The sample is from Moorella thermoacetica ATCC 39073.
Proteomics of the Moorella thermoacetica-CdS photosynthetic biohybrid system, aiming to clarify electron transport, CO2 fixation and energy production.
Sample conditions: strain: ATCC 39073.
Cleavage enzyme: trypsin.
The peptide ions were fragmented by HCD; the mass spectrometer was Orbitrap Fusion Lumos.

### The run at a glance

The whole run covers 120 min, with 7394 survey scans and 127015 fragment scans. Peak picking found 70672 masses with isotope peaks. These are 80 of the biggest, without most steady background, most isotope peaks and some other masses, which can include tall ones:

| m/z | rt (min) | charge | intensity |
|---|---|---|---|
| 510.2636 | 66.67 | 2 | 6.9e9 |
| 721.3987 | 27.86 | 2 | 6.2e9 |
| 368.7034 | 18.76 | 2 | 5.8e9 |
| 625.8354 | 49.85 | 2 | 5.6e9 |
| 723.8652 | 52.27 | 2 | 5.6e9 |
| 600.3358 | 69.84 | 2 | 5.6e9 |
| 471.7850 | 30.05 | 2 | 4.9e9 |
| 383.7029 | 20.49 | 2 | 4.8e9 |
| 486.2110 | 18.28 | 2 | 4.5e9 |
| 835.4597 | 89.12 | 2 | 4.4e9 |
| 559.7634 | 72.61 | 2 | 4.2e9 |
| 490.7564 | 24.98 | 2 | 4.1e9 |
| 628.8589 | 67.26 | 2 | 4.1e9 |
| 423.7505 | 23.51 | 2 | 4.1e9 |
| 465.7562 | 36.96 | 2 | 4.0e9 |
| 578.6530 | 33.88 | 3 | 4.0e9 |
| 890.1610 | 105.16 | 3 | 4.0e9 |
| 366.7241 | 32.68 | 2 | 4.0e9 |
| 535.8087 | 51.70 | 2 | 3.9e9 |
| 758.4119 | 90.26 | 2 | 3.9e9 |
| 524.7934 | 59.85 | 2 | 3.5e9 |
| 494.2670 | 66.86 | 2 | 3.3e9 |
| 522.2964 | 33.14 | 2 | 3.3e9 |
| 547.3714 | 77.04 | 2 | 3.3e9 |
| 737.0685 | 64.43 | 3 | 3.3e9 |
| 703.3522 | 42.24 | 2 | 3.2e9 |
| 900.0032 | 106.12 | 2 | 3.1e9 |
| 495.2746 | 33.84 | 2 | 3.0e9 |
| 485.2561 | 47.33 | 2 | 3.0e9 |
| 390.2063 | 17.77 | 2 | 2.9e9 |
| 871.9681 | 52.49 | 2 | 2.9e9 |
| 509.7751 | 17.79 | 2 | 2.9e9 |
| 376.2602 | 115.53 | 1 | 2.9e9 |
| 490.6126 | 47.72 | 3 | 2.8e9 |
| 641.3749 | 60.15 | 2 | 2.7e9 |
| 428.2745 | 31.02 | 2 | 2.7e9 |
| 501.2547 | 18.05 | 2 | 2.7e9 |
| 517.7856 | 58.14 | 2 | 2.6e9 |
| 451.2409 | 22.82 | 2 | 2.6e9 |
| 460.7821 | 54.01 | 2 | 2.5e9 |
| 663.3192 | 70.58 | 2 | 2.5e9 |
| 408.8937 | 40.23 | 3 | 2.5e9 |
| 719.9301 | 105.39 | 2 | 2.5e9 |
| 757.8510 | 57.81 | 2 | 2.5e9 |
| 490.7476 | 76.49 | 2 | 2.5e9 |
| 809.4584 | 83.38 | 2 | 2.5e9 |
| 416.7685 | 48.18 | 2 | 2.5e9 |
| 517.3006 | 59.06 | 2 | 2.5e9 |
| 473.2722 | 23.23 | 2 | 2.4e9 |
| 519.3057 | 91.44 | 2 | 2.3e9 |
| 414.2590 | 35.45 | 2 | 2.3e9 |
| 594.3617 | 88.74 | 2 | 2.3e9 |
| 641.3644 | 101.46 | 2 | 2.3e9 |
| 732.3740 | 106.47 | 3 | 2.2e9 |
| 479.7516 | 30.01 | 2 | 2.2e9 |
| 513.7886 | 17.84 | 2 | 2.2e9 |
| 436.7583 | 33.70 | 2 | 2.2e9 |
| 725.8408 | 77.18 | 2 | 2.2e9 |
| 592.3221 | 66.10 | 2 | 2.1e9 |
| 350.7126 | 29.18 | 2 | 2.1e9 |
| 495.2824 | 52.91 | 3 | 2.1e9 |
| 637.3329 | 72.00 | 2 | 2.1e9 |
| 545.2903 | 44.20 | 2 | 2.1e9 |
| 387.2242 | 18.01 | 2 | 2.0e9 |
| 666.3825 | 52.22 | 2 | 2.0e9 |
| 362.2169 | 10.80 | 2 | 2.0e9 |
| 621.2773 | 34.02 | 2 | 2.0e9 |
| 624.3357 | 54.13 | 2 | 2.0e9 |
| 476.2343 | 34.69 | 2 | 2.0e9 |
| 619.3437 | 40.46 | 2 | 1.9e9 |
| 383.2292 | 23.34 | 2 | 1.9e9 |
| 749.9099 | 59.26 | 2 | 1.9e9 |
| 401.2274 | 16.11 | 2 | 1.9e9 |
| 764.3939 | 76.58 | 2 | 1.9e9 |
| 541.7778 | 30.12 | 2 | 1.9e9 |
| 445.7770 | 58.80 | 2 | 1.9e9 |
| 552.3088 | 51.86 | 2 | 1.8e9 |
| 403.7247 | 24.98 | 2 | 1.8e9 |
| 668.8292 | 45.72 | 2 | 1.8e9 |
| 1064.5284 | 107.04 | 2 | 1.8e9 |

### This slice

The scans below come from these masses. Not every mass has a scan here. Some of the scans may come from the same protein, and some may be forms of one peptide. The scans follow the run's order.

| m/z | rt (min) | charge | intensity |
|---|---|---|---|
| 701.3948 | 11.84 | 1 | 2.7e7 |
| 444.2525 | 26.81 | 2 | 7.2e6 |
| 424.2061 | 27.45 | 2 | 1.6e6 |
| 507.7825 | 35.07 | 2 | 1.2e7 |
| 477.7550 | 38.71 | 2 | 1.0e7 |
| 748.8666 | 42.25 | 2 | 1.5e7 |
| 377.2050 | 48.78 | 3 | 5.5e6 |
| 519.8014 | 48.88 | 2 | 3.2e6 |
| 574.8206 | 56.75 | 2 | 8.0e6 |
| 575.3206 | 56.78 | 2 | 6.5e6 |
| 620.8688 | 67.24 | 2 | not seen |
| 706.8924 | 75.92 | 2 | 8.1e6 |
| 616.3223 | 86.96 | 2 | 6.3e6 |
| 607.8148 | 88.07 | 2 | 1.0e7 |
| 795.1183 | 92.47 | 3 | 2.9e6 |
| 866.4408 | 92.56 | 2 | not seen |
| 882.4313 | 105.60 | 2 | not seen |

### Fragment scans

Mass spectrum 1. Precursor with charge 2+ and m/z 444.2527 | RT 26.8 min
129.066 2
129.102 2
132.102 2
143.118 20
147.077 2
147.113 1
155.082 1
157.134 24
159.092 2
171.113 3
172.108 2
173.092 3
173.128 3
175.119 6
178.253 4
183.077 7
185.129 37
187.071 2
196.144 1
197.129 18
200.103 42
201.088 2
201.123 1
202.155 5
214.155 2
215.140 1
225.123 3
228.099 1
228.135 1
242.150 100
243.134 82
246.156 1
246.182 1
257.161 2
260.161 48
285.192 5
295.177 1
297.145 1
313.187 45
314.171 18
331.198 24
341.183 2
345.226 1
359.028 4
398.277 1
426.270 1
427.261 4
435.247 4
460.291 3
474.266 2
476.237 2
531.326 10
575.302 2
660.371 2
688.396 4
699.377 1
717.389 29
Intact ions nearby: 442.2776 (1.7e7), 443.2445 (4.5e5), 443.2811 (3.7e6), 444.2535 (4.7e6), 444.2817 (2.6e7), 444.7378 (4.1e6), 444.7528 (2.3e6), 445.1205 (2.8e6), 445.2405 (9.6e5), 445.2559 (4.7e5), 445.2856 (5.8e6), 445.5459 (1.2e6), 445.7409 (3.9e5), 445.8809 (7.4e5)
Shortlist:
1. GIGEATLAR (prob. 90%)
Protein: ATP-dependent DNA helicase (Moth_2014, Q2RGX9)
Fragment annotation: 143.118 [a2], 171.113 [b2], 175.119 [y1], 228.135 [b3], 246.156 [y2], 257.161 [y5-H2O 2+], 435.247 [precursor-H2O 2+], 460.291 [y4], 531.326 [y5], 660.371 [y6], 699.377 [y7-H2O], 717.389 [y7]

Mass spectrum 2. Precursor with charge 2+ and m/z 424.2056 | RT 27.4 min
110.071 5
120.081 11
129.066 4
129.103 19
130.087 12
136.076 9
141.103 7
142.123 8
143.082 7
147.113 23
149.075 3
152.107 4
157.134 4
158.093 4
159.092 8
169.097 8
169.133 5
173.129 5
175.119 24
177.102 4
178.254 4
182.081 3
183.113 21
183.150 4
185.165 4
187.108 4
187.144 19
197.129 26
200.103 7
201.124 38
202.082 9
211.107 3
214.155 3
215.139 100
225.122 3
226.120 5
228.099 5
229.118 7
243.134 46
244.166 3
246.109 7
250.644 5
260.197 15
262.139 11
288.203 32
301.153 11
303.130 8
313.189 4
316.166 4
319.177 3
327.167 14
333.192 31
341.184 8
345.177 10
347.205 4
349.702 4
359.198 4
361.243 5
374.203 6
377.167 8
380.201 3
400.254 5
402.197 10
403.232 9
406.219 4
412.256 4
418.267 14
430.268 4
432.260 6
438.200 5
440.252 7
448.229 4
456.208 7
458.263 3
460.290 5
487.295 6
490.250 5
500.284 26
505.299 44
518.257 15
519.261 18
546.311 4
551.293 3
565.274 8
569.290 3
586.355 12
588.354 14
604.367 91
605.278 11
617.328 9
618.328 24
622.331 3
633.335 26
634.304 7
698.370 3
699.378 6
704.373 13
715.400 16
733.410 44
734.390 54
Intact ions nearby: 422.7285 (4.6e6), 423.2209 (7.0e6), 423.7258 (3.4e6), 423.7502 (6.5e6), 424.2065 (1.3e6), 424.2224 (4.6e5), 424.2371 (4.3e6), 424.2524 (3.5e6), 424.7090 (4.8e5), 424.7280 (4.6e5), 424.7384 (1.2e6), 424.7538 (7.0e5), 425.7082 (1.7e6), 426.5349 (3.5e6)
Shortlist:
1. ELDLDDK (prob. 99%)
Protein: ATP-dependent DNA helicase (Moth_2014, Q2RGX9)
Fragment annotation: 129.103 [y1-H2O], 130.087 [y1-NH3], 147.113 [y1], 215.139 [a2], 225.122 [b2-H2O], 243.134 [b2], 262.139 [y2], 377.167 [y3], 490.250 [y4], 605.278 [y5]
Apparently also in the isolation window: LEVSGTIK [z=2] - 260.197 [y2], 361.243 [y3], 418.267 [y4], 505.299 [y5], 604.367 [y6], 733.410 [y7]

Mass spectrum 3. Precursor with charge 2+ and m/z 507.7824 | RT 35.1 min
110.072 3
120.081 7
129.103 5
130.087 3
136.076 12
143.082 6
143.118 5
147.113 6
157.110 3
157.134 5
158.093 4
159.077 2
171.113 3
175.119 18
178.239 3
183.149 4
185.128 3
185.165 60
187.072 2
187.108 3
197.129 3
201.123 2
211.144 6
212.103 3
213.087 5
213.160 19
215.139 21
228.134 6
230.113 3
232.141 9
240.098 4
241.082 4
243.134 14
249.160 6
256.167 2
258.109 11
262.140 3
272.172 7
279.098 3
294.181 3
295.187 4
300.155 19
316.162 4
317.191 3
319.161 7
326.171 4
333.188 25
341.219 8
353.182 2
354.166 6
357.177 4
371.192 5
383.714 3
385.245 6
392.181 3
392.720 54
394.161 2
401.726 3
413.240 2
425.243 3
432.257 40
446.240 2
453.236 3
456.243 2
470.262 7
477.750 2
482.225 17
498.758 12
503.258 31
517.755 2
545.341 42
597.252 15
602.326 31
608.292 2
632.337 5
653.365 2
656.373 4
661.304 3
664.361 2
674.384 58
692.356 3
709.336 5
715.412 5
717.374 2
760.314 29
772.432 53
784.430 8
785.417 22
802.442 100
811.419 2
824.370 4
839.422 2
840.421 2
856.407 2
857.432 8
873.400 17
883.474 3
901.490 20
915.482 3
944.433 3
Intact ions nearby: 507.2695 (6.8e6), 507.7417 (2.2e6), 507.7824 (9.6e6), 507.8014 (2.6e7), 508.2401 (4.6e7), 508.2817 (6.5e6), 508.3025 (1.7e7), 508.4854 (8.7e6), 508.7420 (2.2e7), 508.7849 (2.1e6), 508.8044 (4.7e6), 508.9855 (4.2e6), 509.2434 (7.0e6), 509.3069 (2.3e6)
Shortlist:
1. LEGLVGEAAR (prob. 99%)
Protein: ATP-dependent DNA helicase (Moth_2014, Q2RGX9)
Fragment annotation: 157.110 [y1-H2O], 158.093 [y1-NH3], 175.119 [y1], 215.139 [a2], 240.098 [GEA-H2O internal], 243.134 [b2], 258.109 [GEA internal], 300.155 [b3], 317.191 [y3], 357.177 [VGEA internal], 385.245 [a4], 413.240 [b4], 446.240 [y4], 503.258 [y5], 602.326 [y6], 715.412 [y7], 772.432 [y8]
Apparently also in the isolation window: AALYDYGDK [z=2] - 143.082 [b2], 147.113 [y1], 256.167 [b3], 262.140 [y2], 319.161 [y3], 482.225 [y4], 597.252 [y5], 760.314 [y6], 873.400 [y7], 944.433 [y8]

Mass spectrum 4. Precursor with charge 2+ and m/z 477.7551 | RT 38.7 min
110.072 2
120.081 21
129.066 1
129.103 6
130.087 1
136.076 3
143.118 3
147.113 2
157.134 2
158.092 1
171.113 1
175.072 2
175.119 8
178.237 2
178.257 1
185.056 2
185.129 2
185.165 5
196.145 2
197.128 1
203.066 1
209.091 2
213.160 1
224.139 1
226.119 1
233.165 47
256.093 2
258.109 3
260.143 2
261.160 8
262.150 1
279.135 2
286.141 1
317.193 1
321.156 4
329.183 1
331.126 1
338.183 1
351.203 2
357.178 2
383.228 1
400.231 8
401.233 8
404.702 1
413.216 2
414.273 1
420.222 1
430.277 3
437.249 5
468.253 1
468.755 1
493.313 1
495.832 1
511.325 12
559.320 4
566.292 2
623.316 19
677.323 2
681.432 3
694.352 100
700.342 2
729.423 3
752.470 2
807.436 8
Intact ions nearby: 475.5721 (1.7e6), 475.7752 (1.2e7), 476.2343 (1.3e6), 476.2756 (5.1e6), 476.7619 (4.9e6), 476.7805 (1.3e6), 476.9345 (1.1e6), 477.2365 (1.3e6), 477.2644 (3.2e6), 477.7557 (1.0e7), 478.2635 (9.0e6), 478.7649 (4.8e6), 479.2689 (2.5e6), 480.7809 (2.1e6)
Shortlist:
1. FIAGEVYR (prob. 99%)
Protein: ATP-dependent DNA helicase (Moth_2014, Q2RGX9)
Fragment annotation: 120.081 [imm(F)], 129.066 [AG internal], 136.076 [imm(Y)], 157.134 [IA-CO internal], 158.092 [y1-NH3], 175.119 [y1], 185.129 [IA internal], 233.165 [a2], 258.109 [AGE internal], 261.160 [b2], 286.141 [GEV internal], 321.156 [y2-NH3], 338.183 [y2], 357.178 [AGEV internal], 420.222 [y3-NH3], 437.249 [y3], 468.755 [precursor-H2O 2+], 566.292 [y4], 623.316 [y5], 677.323 [y6-NH3], 694.352 [y6], 807.436 [y7]

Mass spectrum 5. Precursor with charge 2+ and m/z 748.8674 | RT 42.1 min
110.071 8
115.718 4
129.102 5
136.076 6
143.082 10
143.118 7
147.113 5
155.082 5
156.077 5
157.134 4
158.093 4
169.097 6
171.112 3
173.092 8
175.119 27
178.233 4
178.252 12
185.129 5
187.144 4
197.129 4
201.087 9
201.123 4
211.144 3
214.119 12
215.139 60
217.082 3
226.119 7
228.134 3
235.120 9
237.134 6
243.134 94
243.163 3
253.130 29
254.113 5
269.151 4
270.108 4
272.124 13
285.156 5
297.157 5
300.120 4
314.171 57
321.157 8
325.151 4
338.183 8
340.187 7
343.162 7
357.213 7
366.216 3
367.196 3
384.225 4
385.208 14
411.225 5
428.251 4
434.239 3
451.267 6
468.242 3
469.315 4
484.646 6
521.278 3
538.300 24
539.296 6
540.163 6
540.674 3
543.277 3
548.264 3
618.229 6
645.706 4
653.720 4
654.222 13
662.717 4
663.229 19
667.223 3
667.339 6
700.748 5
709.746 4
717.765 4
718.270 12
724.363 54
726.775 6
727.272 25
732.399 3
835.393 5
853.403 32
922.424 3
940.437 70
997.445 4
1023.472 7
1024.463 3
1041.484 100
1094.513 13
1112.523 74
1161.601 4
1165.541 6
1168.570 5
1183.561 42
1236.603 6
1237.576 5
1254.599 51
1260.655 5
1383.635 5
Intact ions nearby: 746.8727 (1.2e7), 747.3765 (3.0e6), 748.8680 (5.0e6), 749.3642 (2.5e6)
Shortlist:
1. LEAAATSEGESLYR (prob. 99%)
Protein: ATP-dependent DNA helicase (Moth_2014, Q2RGX9)
Fragment annotation: 136.076 [imm(Y)], 143.082 [AA internal], 155.082 [AT-H2O internal], 158.093 [y1-NH3], 173.092 [AT internal], 175.119 [y1], 201.087 [EA internal], 201.123 [SL internal], 214.119 [AAA internal], 215.139 [a2], 217.082 [SE internal], 243.134 [b2], 254.113 [EAA-H2O internal], 272.124 [EAA internal], 314.171 [b3], 321.157 [y2-NH3], 338.183 [y2], 343.162 [EAAA internal], 357.213 [a4], 367.196 [b4-H2O], 385.208 [b4], 434.239 [y3-NH3], 451.267 [y3], 538.300 [y4], 667.339 [y5], 724.363 [y6], 835.393 [y7-H2O], 853.403 [y7], 922.424 [y8-H2O], 940.437 [y8], 1023.472 [y9-H2O], 1024.463 [y9-NH3], 1041.484 [y9], 1094.513 [y10-H2O], 1112.523 [y10], 1165.541 [y11-H2O], 1183.561 [y11], 1237.576 [y12-NH3], 1254.599 [y12], 1383.635 [y13]

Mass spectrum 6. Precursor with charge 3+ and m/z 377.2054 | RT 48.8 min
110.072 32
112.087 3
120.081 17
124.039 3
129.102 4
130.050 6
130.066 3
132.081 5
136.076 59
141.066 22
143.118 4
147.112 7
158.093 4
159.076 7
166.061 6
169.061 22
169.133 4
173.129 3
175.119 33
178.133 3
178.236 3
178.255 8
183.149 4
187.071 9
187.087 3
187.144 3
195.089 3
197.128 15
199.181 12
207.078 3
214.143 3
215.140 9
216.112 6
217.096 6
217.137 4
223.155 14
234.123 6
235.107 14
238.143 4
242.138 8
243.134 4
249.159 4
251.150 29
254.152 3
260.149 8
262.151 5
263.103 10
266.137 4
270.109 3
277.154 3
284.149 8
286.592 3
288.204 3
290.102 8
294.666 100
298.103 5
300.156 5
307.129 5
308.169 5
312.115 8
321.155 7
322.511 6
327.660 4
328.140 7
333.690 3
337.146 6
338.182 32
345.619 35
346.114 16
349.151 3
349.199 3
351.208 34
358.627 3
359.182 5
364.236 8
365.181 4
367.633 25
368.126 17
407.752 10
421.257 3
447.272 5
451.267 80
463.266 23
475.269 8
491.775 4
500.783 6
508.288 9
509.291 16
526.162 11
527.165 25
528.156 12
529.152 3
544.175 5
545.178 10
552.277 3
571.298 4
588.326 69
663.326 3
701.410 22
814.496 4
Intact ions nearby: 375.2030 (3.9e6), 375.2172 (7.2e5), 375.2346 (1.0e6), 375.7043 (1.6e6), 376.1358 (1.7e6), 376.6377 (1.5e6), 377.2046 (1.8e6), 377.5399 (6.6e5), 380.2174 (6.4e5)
Shortlist:
1. EGELLHLYR (prob. 99%)
Protein: ATP-dependent DNA helicase (Moth_2014, Q2RGX9)
Fragment annotation: 110.072 [imm(H)], 112.087 [imm(R-NH3)], 136.076 [imm(Y)], 158.093 [y1-NH3], 159.076 [a2], 169.061 [b2-H2O], 175.119 [y1], 187.071 [b2], 215.140 [EL-CO internal], 223.155 [LH-CO internal], 243.134 [EL internal], 249.159 [LY-CO internal], 251.150 [LH internal], 277.154 [LY internal], 294.666 [y4 2+], 298.103 [b3-H2O], 300.156 [GEL internal], 321.155 [y2-NH3], 338.182 [y2], 351.208 [y5 2+], 364.236 [LLH internal], 407.752 [y6 2+], 451.267 [y3], 463.266 [y7-H2O 2+], 491.775 [y8-H2O 2+], 500.783 [y8 2+], 571.298 [y4-NH3], 588.326 [y4], 701.410 [y5], 814.496 [y6]

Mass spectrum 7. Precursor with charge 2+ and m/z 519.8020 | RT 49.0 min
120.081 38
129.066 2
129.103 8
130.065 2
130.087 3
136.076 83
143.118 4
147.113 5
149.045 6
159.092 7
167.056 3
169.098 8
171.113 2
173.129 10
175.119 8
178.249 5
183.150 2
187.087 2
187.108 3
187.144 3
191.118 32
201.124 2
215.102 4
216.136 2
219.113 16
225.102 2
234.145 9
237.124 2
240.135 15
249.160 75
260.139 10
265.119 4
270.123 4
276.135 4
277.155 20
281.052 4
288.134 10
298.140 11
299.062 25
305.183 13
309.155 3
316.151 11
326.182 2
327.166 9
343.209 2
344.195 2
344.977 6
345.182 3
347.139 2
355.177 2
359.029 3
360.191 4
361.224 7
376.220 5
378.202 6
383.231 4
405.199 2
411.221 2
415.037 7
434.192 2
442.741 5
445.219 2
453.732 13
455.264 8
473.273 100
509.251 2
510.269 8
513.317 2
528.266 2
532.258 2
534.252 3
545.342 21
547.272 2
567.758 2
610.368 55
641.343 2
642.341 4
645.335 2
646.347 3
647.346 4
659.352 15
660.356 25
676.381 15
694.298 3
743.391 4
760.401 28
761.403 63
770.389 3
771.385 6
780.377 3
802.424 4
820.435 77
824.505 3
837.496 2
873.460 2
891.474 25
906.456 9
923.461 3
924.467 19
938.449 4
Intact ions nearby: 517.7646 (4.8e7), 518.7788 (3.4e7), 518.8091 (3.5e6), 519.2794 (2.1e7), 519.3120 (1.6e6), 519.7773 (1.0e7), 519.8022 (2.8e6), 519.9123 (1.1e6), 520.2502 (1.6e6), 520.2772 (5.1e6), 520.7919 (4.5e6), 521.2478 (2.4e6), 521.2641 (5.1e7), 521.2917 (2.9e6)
Shortlist:
1. VDTIPGIPAR (prob. 90%)
Protein: ATP-dependent DNA helicase (Moth_2014, Q2RGX9)
Fragment annotation: 175.119 [y1], 187.108 [a2], 215.102 [b2], 298.140 [b3-H2O], 316.151 [b3], 326.182 [y3-NH3], 343.209 [y3], 411.221 [b4-H2O], 513.317 [y5], 610.368 [y6], 824.505 [y8]
Apparently also in the isolation window: LYTWPAASK [z=2] - 147.113 [y1], 234.145 [y2], 277.155 [b2], 305.183 [y3], 376.220 [y4], 378.202 [b3], 473.273 [y5], 659.352 [y6], 760.401 [y7], 923.461 [y8]

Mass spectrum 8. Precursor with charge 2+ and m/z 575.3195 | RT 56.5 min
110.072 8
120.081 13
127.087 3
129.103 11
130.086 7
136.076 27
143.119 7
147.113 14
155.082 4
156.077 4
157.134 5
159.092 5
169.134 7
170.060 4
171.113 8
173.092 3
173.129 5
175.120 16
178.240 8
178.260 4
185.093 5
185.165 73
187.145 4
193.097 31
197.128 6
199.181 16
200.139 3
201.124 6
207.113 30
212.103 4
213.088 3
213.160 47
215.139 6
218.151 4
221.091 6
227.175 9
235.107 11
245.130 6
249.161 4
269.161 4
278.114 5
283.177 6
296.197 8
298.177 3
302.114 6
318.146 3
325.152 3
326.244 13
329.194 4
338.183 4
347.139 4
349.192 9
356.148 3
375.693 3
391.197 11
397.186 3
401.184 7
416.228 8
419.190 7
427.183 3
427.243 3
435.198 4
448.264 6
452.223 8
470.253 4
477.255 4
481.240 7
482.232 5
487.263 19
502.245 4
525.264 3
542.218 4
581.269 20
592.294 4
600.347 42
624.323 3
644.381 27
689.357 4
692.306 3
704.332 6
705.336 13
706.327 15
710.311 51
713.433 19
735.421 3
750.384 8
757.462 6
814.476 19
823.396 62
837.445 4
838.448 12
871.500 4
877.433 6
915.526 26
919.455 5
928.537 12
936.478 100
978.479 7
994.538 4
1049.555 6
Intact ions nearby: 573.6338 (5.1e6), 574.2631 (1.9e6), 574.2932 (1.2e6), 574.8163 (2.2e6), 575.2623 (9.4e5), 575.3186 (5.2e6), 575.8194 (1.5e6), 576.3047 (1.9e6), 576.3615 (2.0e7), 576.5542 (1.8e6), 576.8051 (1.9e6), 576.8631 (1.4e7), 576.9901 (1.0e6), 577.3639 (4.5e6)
Shortlist:
1. VILLEENYR as its M+1 isotope (prob. 99%)
Protein: ATP-dependent DNA helicase (Moth_2014, Q2RGX9)
Fragment annotation: 136.076 [imm(Y)], 175.120 [y1], 185.165 [a2], 213.160 [b2], 326.244 [b3], 338.183 [y2], 435.198 [y3-NH3], 452.223 [y3], 581.269 [y4], 692.306 [y5-H2O], 710.311 [y5], 823.396 [y6], 919.455 [y7-NH3], 936.478 [y7], 1049.555 [y8]

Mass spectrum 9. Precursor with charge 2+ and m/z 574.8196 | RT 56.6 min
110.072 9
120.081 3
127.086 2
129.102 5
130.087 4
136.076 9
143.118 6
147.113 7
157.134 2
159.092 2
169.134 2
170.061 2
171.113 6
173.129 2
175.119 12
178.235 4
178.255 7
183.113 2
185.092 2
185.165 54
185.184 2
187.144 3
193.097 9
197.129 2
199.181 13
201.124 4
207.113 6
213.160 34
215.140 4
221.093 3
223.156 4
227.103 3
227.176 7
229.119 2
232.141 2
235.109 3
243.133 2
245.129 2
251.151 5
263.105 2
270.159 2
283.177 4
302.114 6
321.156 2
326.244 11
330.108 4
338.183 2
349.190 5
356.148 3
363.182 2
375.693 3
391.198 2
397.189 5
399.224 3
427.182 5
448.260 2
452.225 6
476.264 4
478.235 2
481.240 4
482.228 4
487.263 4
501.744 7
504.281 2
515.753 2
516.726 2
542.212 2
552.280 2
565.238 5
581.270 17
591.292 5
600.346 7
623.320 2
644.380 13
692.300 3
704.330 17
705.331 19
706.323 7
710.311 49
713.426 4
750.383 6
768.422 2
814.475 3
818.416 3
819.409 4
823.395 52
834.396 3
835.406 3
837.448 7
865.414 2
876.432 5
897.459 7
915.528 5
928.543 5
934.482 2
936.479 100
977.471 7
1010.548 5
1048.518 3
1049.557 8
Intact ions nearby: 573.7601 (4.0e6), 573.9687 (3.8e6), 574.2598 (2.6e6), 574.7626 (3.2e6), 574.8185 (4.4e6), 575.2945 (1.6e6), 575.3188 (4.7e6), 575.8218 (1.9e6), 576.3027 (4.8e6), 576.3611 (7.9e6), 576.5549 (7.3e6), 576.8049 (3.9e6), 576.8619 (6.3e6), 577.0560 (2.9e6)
Shortlist:
1. VILLEENYR (prob. 99%)
Protein: ATP-dependent DNA helicase (Moth_2014, Q2RGX9)
Fragment annotation: 136.076 [imm(Y)], 175.119 [y1], 185.165 [a2], 199.181 [IL-CO internal], 213.160 [b2], 215.140 [LE-CO internal], 227.176 [IL internal], 243.133 [LE internal], 321.156 [y2-NH3], 326.244 [b3], 338.183 [y2], 452.225 [y3], 581.270 [y4], 692.300 [y5-H2O], 710.311 [y5], 823.395 [y6], 936.479 [y7], 1049.557 [y8]

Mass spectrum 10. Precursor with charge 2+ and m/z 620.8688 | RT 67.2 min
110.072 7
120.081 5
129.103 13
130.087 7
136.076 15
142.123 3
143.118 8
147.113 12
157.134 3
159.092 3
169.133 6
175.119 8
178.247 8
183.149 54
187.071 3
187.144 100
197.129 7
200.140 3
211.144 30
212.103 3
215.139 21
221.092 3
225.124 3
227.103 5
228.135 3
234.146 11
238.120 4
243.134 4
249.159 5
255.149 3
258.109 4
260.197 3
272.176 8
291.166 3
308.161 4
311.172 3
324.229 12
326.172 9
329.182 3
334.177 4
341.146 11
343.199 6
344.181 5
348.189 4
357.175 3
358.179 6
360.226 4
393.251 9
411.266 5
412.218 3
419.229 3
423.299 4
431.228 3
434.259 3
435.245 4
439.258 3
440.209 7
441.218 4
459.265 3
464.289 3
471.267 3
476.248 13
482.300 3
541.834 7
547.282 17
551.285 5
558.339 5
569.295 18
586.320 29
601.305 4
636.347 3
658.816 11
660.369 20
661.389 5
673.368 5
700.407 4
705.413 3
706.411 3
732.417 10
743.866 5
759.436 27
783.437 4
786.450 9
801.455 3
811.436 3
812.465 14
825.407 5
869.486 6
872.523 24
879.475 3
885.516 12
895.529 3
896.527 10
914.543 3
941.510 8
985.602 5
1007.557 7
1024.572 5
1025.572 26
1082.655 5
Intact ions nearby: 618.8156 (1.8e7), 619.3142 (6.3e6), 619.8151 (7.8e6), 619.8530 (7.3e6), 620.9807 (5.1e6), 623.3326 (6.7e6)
Shortlist:
1. GTPLLVLAGAGSGK (prob. 99%)
Protein: ATP-dependent DNA helicase (Moth_2014, Q2RGX9)
Fragment annotation: 129.103 [y1-H2O], 130.087 [y1-NH3], 147.113 [y1], 228.135 [a3], 238.120 [b3-H2O], 291.166 [y3], 348.189 [y4], 419.229 [y5], 464.289 [b5-H2O], 476.248 [y6], 482.300 [b5], 541.834 [y12 2+], 547.282 [y7], 660.369 [y8], 759.436 [y9], 872.523 [y10], 985.602 [y11], 1082.655 [y12]

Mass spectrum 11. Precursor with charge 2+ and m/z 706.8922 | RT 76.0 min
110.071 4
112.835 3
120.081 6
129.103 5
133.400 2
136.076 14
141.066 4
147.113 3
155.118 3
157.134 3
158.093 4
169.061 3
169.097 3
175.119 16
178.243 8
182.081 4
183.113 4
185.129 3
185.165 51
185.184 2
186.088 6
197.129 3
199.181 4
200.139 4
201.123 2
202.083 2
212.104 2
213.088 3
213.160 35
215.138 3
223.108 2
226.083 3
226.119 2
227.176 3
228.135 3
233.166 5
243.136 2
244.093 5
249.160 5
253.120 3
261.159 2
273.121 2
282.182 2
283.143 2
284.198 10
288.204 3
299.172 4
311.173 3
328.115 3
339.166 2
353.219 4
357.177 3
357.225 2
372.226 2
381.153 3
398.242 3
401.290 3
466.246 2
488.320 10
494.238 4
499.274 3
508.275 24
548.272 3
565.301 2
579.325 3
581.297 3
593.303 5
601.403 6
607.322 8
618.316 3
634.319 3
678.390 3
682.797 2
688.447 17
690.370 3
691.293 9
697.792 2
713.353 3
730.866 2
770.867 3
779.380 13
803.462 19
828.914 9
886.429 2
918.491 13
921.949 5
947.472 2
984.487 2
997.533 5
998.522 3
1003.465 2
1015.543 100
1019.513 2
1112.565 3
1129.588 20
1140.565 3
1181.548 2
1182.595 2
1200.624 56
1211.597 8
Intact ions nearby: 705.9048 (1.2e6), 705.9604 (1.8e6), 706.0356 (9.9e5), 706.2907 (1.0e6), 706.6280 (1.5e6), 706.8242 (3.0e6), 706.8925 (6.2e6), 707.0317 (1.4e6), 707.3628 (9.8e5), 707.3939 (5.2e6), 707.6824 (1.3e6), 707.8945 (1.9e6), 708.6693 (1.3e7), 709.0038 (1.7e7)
Shortlist:
1. VIANPDDSLSLLR (prob. 99%)
Protein: ATP-dependent DNA helicase (Moth_2014, Q2RGX9)
Fragment annotation: 157.134 [IA-CO internal], 158.093 [y1-NH3], 175.119 [y1], 183.113 [SL-H2O internal], 185.129 [IA internal], 185.165 [a2], 186.088 [AN internal], 199.181 [LL-CO internal], 201.123 [SL internal], 212.104 [NP internal], 213.088 [PD internal], 213.160 [b2], 227.176 [LL internal], 283.143 [ANP internal], 284.198 [b3], 288.204 [y2], 299.172 [IAN internal], 328.115 [PDD internal], 398.242 [b4], 401.290 [y3], 488.320 [y4], 499.274 [y9-H2O 2+], 508.275 [y9 2+], 565.301 [y10 2+], 601.403 [y5], 803.462 [y7], 918.491 [y8], 997.533 [y9-H2O], 998.522 [y9-NH3], 1015.543 [y9], 1112.565 [y10-NH3], 1129.588 [y10], 1200.624 [y11]

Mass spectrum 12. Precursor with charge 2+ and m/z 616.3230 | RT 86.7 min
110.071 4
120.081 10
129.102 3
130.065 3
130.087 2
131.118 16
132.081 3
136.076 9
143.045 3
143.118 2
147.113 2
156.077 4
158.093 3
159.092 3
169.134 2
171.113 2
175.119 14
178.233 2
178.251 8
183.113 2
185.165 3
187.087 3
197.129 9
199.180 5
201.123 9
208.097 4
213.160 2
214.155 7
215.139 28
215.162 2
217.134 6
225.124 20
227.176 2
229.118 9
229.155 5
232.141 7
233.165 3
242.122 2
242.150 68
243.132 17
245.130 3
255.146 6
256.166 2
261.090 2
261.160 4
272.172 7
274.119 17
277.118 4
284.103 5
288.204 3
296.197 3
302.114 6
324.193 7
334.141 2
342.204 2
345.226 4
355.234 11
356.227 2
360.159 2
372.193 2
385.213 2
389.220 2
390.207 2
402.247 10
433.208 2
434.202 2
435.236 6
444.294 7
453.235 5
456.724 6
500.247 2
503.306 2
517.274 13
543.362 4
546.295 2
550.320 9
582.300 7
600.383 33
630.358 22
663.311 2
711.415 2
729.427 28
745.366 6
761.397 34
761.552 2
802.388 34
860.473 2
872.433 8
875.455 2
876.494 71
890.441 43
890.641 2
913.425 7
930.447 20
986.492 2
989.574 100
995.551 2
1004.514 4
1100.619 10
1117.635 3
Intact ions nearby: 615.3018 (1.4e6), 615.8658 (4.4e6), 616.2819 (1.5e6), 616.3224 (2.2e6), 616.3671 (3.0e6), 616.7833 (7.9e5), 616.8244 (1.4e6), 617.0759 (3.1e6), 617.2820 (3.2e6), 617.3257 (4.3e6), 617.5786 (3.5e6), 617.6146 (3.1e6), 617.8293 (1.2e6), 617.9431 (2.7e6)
Shortlist:
1. ELVEMLDNLR (prob. 99%)
Protein: ATP-dependent DNA helicase (Moth_2014, Q2RGX9)
Fragment annotation: 158.093 [y1-NH3], 175.119 [y1], 215.139 [a2], 225.124 [b2-H2O], 243.132 [b2], 288.204 [y2], 324.193 [b3-H2O], 342.204 [b3], 360.159 [VEM internal], 402.247 [y3], 453.235 [b4-H2O], 500.247 [y4-NH3], 517.274 [y4], 630.358 [y5], 761.397 [y6], 872.433 [y7-H2O], 890.441 [y7]
Apparently also in the isolation window: IQIFEGVVIGR [z=2] - 232.141 [y2], 242.150 [b2], 345.226 [y3], 355.234 [b3], 444.294 [y4], 543.362 [y5], 600.383 [y6], 729.427 [y7], 876.494 [y8], 989.574 [y9], 1117.635 [y10]

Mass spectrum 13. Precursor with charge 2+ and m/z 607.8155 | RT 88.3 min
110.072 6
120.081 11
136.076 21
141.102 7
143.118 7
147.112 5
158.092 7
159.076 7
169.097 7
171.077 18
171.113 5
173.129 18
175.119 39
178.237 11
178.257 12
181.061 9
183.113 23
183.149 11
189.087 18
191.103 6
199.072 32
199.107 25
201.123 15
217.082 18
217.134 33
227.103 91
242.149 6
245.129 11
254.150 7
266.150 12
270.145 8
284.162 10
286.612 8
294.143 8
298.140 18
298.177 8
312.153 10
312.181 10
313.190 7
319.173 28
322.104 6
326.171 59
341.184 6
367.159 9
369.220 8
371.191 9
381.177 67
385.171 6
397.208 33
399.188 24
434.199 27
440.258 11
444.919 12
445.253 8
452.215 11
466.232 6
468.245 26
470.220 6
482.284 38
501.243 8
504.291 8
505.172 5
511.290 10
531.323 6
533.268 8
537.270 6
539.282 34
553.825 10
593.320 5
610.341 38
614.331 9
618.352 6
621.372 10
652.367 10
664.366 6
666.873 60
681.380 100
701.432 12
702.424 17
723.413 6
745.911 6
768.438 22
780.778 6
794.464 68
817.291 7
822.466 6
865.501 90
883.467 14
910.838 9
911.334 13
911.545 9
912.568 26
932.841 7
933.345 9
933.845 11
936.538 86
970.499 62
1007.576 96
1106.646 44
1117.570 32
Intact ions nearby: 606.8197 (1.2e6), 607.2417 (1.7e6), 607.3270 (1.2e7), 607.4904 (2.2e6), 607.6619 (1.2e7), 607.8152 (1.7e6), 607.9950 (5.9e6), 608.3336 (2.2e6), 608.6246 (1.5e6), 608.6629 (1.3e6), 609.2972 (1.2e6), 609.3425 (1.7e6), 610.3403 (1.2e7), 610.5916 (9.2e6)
Shortlist:
1. PFSDFAVLYR (prob. 90%)
Protein: ATP-dependent DNA helicase (Moth_2014, Q2RGX9)
Fragment annotation: 120.081 [imm(F)], 136.076 [imm(Y)], 158.092 [y1-NH3], 175.119 [y1], 217.134 [a2], 245.129 [b2], 621.372 [y5], 768.438 [y6], 883.467 [y7], 970.499 [y8], 1117.570 [y9]

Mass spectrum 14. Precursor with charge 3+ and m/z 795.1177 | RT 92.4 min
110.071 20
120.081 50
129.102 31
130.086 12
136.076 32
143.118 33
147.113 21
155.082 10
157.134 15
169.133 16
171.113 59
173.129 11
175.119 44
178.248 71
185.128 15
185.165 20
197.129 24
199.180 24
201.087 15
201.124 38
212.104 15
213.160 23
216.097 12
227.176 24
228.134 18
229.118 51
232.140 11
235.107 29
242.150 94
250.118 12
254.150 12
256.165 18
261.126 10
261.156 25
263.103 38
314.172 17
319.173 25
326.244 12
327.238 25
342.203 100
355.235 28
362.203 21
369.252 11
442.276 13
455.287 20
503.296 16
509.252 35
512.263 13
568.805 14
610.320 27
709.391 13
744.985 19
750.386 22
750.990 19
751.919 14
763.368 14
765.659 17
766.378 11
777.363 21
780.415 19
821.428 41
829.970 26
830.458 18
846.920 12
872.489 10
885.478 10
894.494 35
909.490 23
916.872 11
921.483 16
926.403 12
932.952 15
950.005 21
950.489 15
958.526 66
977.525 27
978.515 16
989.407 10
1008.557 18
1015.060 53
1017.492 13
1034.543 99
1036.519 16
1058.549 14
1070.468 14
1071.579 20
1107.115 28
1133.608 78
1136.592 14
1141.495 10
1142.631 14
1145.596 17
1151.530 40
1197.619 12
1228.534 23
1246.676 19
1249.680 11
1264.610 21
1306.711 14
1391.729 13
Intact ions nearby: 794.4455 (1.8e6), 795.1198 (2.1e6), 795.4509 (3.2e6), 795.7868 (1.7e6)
Shortlist:
1. VAALIQEGVRPENILAVTFTNK (prob. 99%)
Protein: ATP-dependent DNA helicase (Moth_2014, Q2RGX9)
Fragment annotation: 120.081 [imm(F)], 129.102 [y1-H2O], 130.086 [y1-NH3], 143.118 [a2], 147.113 [y1], 171.113 [b2], 242.150 [b3], 256.165 [AAL internal], 261.156 [y2], 327.238 [a4], 355.235 [b4], 362.203 [y3], 369.252 [AALI internal], 610.320 [y5], 709.391 [y6], 751.919 [y13 2+], 780.415 [y7], 829.970 [y15 2+], 885.478 [y16-H2O 2+], 894.494 [y16 2+], 950.005 [y17-NH3 2+], 958.526 [y17 2+], 1015.060 [y18 2+], 1107.115 [y20 2+], 1142.631 [y21 2+], 1246.676 [b12-NH3], 1249.680 [y11]
Apparently also in the isolation window: DILIVGGVAANNYLR [z=2] - 175.119 [y1], 229.118 [b2], 342.203 [b3], 455.287 [b4], 750.386 [y6], 821.428 [y7], 1034.543 [y10], 1133.608 [y11]

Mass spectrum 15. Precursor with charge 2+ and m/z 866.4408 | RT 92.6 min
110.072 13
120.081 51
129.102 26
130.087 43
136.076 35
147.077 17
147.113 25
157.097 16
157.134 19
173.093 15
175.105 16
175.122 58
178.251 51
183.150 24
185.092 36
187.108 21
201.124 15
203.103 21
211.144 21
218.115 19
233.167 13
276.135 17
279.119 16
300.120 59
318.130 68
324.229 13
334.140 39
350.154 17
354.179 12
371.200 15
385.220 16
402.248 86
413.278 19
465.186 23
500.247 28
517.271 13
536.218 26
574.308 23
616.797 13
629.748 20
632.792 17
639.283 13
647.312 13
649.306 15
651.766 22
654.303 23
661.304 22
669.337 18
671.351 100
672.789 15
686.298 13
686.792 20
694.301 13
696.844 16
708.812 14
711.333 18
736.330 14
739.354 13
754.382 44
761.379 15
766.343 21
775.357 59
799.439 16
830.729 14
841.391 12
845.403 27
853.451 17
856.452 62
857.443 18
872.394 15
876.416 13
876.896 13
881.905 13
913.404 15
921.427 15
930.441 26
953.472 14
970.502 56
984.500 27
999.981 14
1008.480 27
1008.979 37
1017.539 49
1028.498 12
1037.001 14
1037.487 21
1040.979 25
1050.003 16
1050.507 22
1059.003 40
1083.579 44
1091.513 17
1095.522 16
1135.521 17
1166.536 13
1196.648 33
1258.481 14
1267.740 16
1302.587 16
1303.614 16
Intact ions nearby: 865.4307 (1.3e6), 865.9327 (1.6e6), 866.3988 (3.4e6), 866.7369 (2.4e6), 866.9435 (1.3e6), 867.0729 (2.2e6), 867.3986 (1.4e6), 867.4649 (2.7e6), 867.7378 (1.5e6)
Shortlist:
1. ADFMALLNGPQQEAVK (prob. 99%)
Protein: ATP-dependent DNA helicase (Moth_2014, Q2RGX9)
Fragment annotation: 120.081 [imm(F)], 129.102 [y1-H2O], 130.087 [y1-NH3], 147.113 [y1], 334.140 [b3], 465.186 [b4], 536.218 [b5], 649.306 [b6], 799.439 [y7], 856.452 [y8], 857.443 [precursor-H2O 2+], 876.416 [b8], 953.472 [y9-NH3], 970.502 [y9], 1083.579 [y10], 1196.648 [y11]

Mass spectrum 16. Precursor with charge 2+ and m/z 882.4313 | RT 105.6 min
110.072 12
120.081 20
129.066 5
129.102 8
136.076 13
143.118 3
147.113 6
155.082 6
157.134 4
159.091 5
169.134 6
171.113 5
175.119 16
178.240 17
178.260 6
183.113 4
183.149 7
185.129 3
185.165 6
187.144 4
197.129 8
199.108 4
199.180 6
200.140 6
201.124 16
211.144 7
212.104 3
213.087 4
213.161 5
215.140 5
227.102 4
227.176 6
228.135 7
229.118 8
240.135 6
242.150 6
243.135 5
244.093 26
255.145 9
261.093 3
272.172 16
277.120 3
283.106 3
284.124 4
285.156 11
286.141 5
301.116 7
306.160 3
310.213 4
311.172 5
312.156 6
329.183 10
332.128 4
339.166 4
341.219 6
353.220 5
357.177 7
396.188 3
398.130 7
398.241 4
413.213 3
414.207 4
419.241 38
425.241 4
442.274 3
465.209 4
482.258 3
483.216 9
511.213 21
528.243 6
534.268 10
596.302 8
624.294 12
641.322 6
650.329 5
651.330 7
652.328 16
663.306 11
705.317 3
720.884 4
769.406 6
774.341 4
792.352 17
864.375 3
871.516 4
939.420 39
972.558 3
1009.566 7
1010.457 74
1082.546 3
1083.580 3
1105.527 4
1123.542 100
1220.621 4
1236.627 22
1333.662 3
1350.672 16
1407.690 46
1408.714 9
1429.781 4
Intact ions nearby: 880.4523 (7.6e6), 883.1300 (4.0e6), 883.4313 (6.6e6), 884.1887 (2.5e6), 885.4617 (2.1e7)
Shortlist:
1. GADIGNILAFEEDFPR (prob. 99%)
Protein: ATP-dependent DNA helicase (Moth_2014, Q2RGX9)
Fragment annotation: 120.081 [imm(F)], 129.066 [b2], 143.118 [IG-CO internal], 157.134 [LA-CO internal], 171.113 [IG internal], 175.119 [y1], 185.129 [LA internal], 199.180 [IL-CO internal], 200.140 [NI-CO internal], 201.124 [DI-CO internal], 227.176 [IL internal], 228.135 [NI internal], 229.118 [DI internal], 244.093 [b3], 255.145 [y2-NH3], 272.172 [y2], 277.120 [FE internal], 285.156 [IGN internal], 286.141 [DIG internal], 329.183 [a4], 339.166 [b4-H2O], 341.219 [NIL internal], 357.177 [b4], 396.188 [b5-H2O], 398.241 [IGNI internal], 419.241 [y3], 511.213 [b6-NH3], 528.243 [b6], 534.268 [y4], 624.294 [b7-NH3], 641.322 [b7], 663.306 [y5], 774.341 [y6-H2O], 792.352 [y6], 939.420 [y7], 1010.457 [y8], 1105.527 [y9-H2O], 1123.542 [y9], 1236.627 [y10], 1350.672 [y11], 1407.690 [y12]

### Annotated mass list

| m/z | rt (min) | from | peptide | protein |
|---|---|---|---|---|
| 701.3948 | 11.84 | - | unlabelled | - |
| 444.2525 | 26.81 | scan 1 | GIGEATLAR | ATP-dependent DNA helicase (Q2RGX9) |
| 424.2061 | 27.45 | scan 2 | ELDLDDK | ATP-dependent DNA helicase (Q2RGX9) |
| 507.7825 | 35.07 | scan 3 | LEGLVGEAAR | ATP-dependent DNA helicase (Q2RGX9) |
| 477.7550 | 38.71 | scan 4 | FIAGEVYR | ATP-dependent DNA helicase (Q2RGX9) |
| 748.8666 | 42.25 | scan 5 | LEAAATSEGESLYR | ATP-dependent DNA helicase (Q2RGX9) |
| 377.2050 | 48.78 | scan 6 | EGELLHLYR | ATP-dependent DNA helicase (Q2RGX9) |
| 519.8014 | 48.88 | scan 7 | VDTIPGIPAR | ATP-dependent DNA helicase (Q2RGX9) |
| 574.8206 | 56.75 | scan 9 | VILLEENYR | ATP-dependent DNA helicase (Q2RGX9) |
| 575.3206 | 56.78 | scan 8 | VILLEENYR as its M+1 isotope | ATP-dependent DNA helicase (Q2RGX9) |
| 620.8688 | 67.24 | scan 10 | GTPLLVLAGAGSGK | ATP-dependent DNA helicase (Q2RGX9) |
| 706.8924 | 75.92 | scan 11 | VIANPDDSLSLLR | ATP-dependent DNA helicase (Q2RGX9) |
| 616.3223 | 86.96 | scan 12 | ELVEMLDNLR | ATP-dependent DNA helicase (Q2RGX9) |
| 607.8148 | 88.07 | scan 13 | PFSDFAVLYR | ATP-dependent DNA helicase (Q2RGX9) |
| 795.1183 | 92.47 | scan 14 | VAALIQEGVRPENILAVTFTNK | ATP-dependent DNA helicase (Q2RGX9) |
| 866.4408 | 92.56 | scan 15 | ADFMALLNGPQQEAVK | ATP-dependent DNA helicase (Q2RGX9) |
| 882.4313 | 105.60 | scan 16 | GADIGNILAFEEDFPR | ATP-dependent DNA helicase (Q2RGX9) |

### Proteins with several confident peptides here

- Scans 1, 2, 3, 4, 5, 6, 7, 8, 9, 10, 11, 12, 13, 14, 15 and 16: 15 peptides of ATP-dependent DNA helicase (Moth_2014, Q2RGX9). These scans cover residues 5-20, 23-36, 44-65, 74-83, 129-135, 259-274, 277-285, 315-323, 333-340, 348-357, 399-411, 419-441, 446-455 and 462-471 of its 729 residues.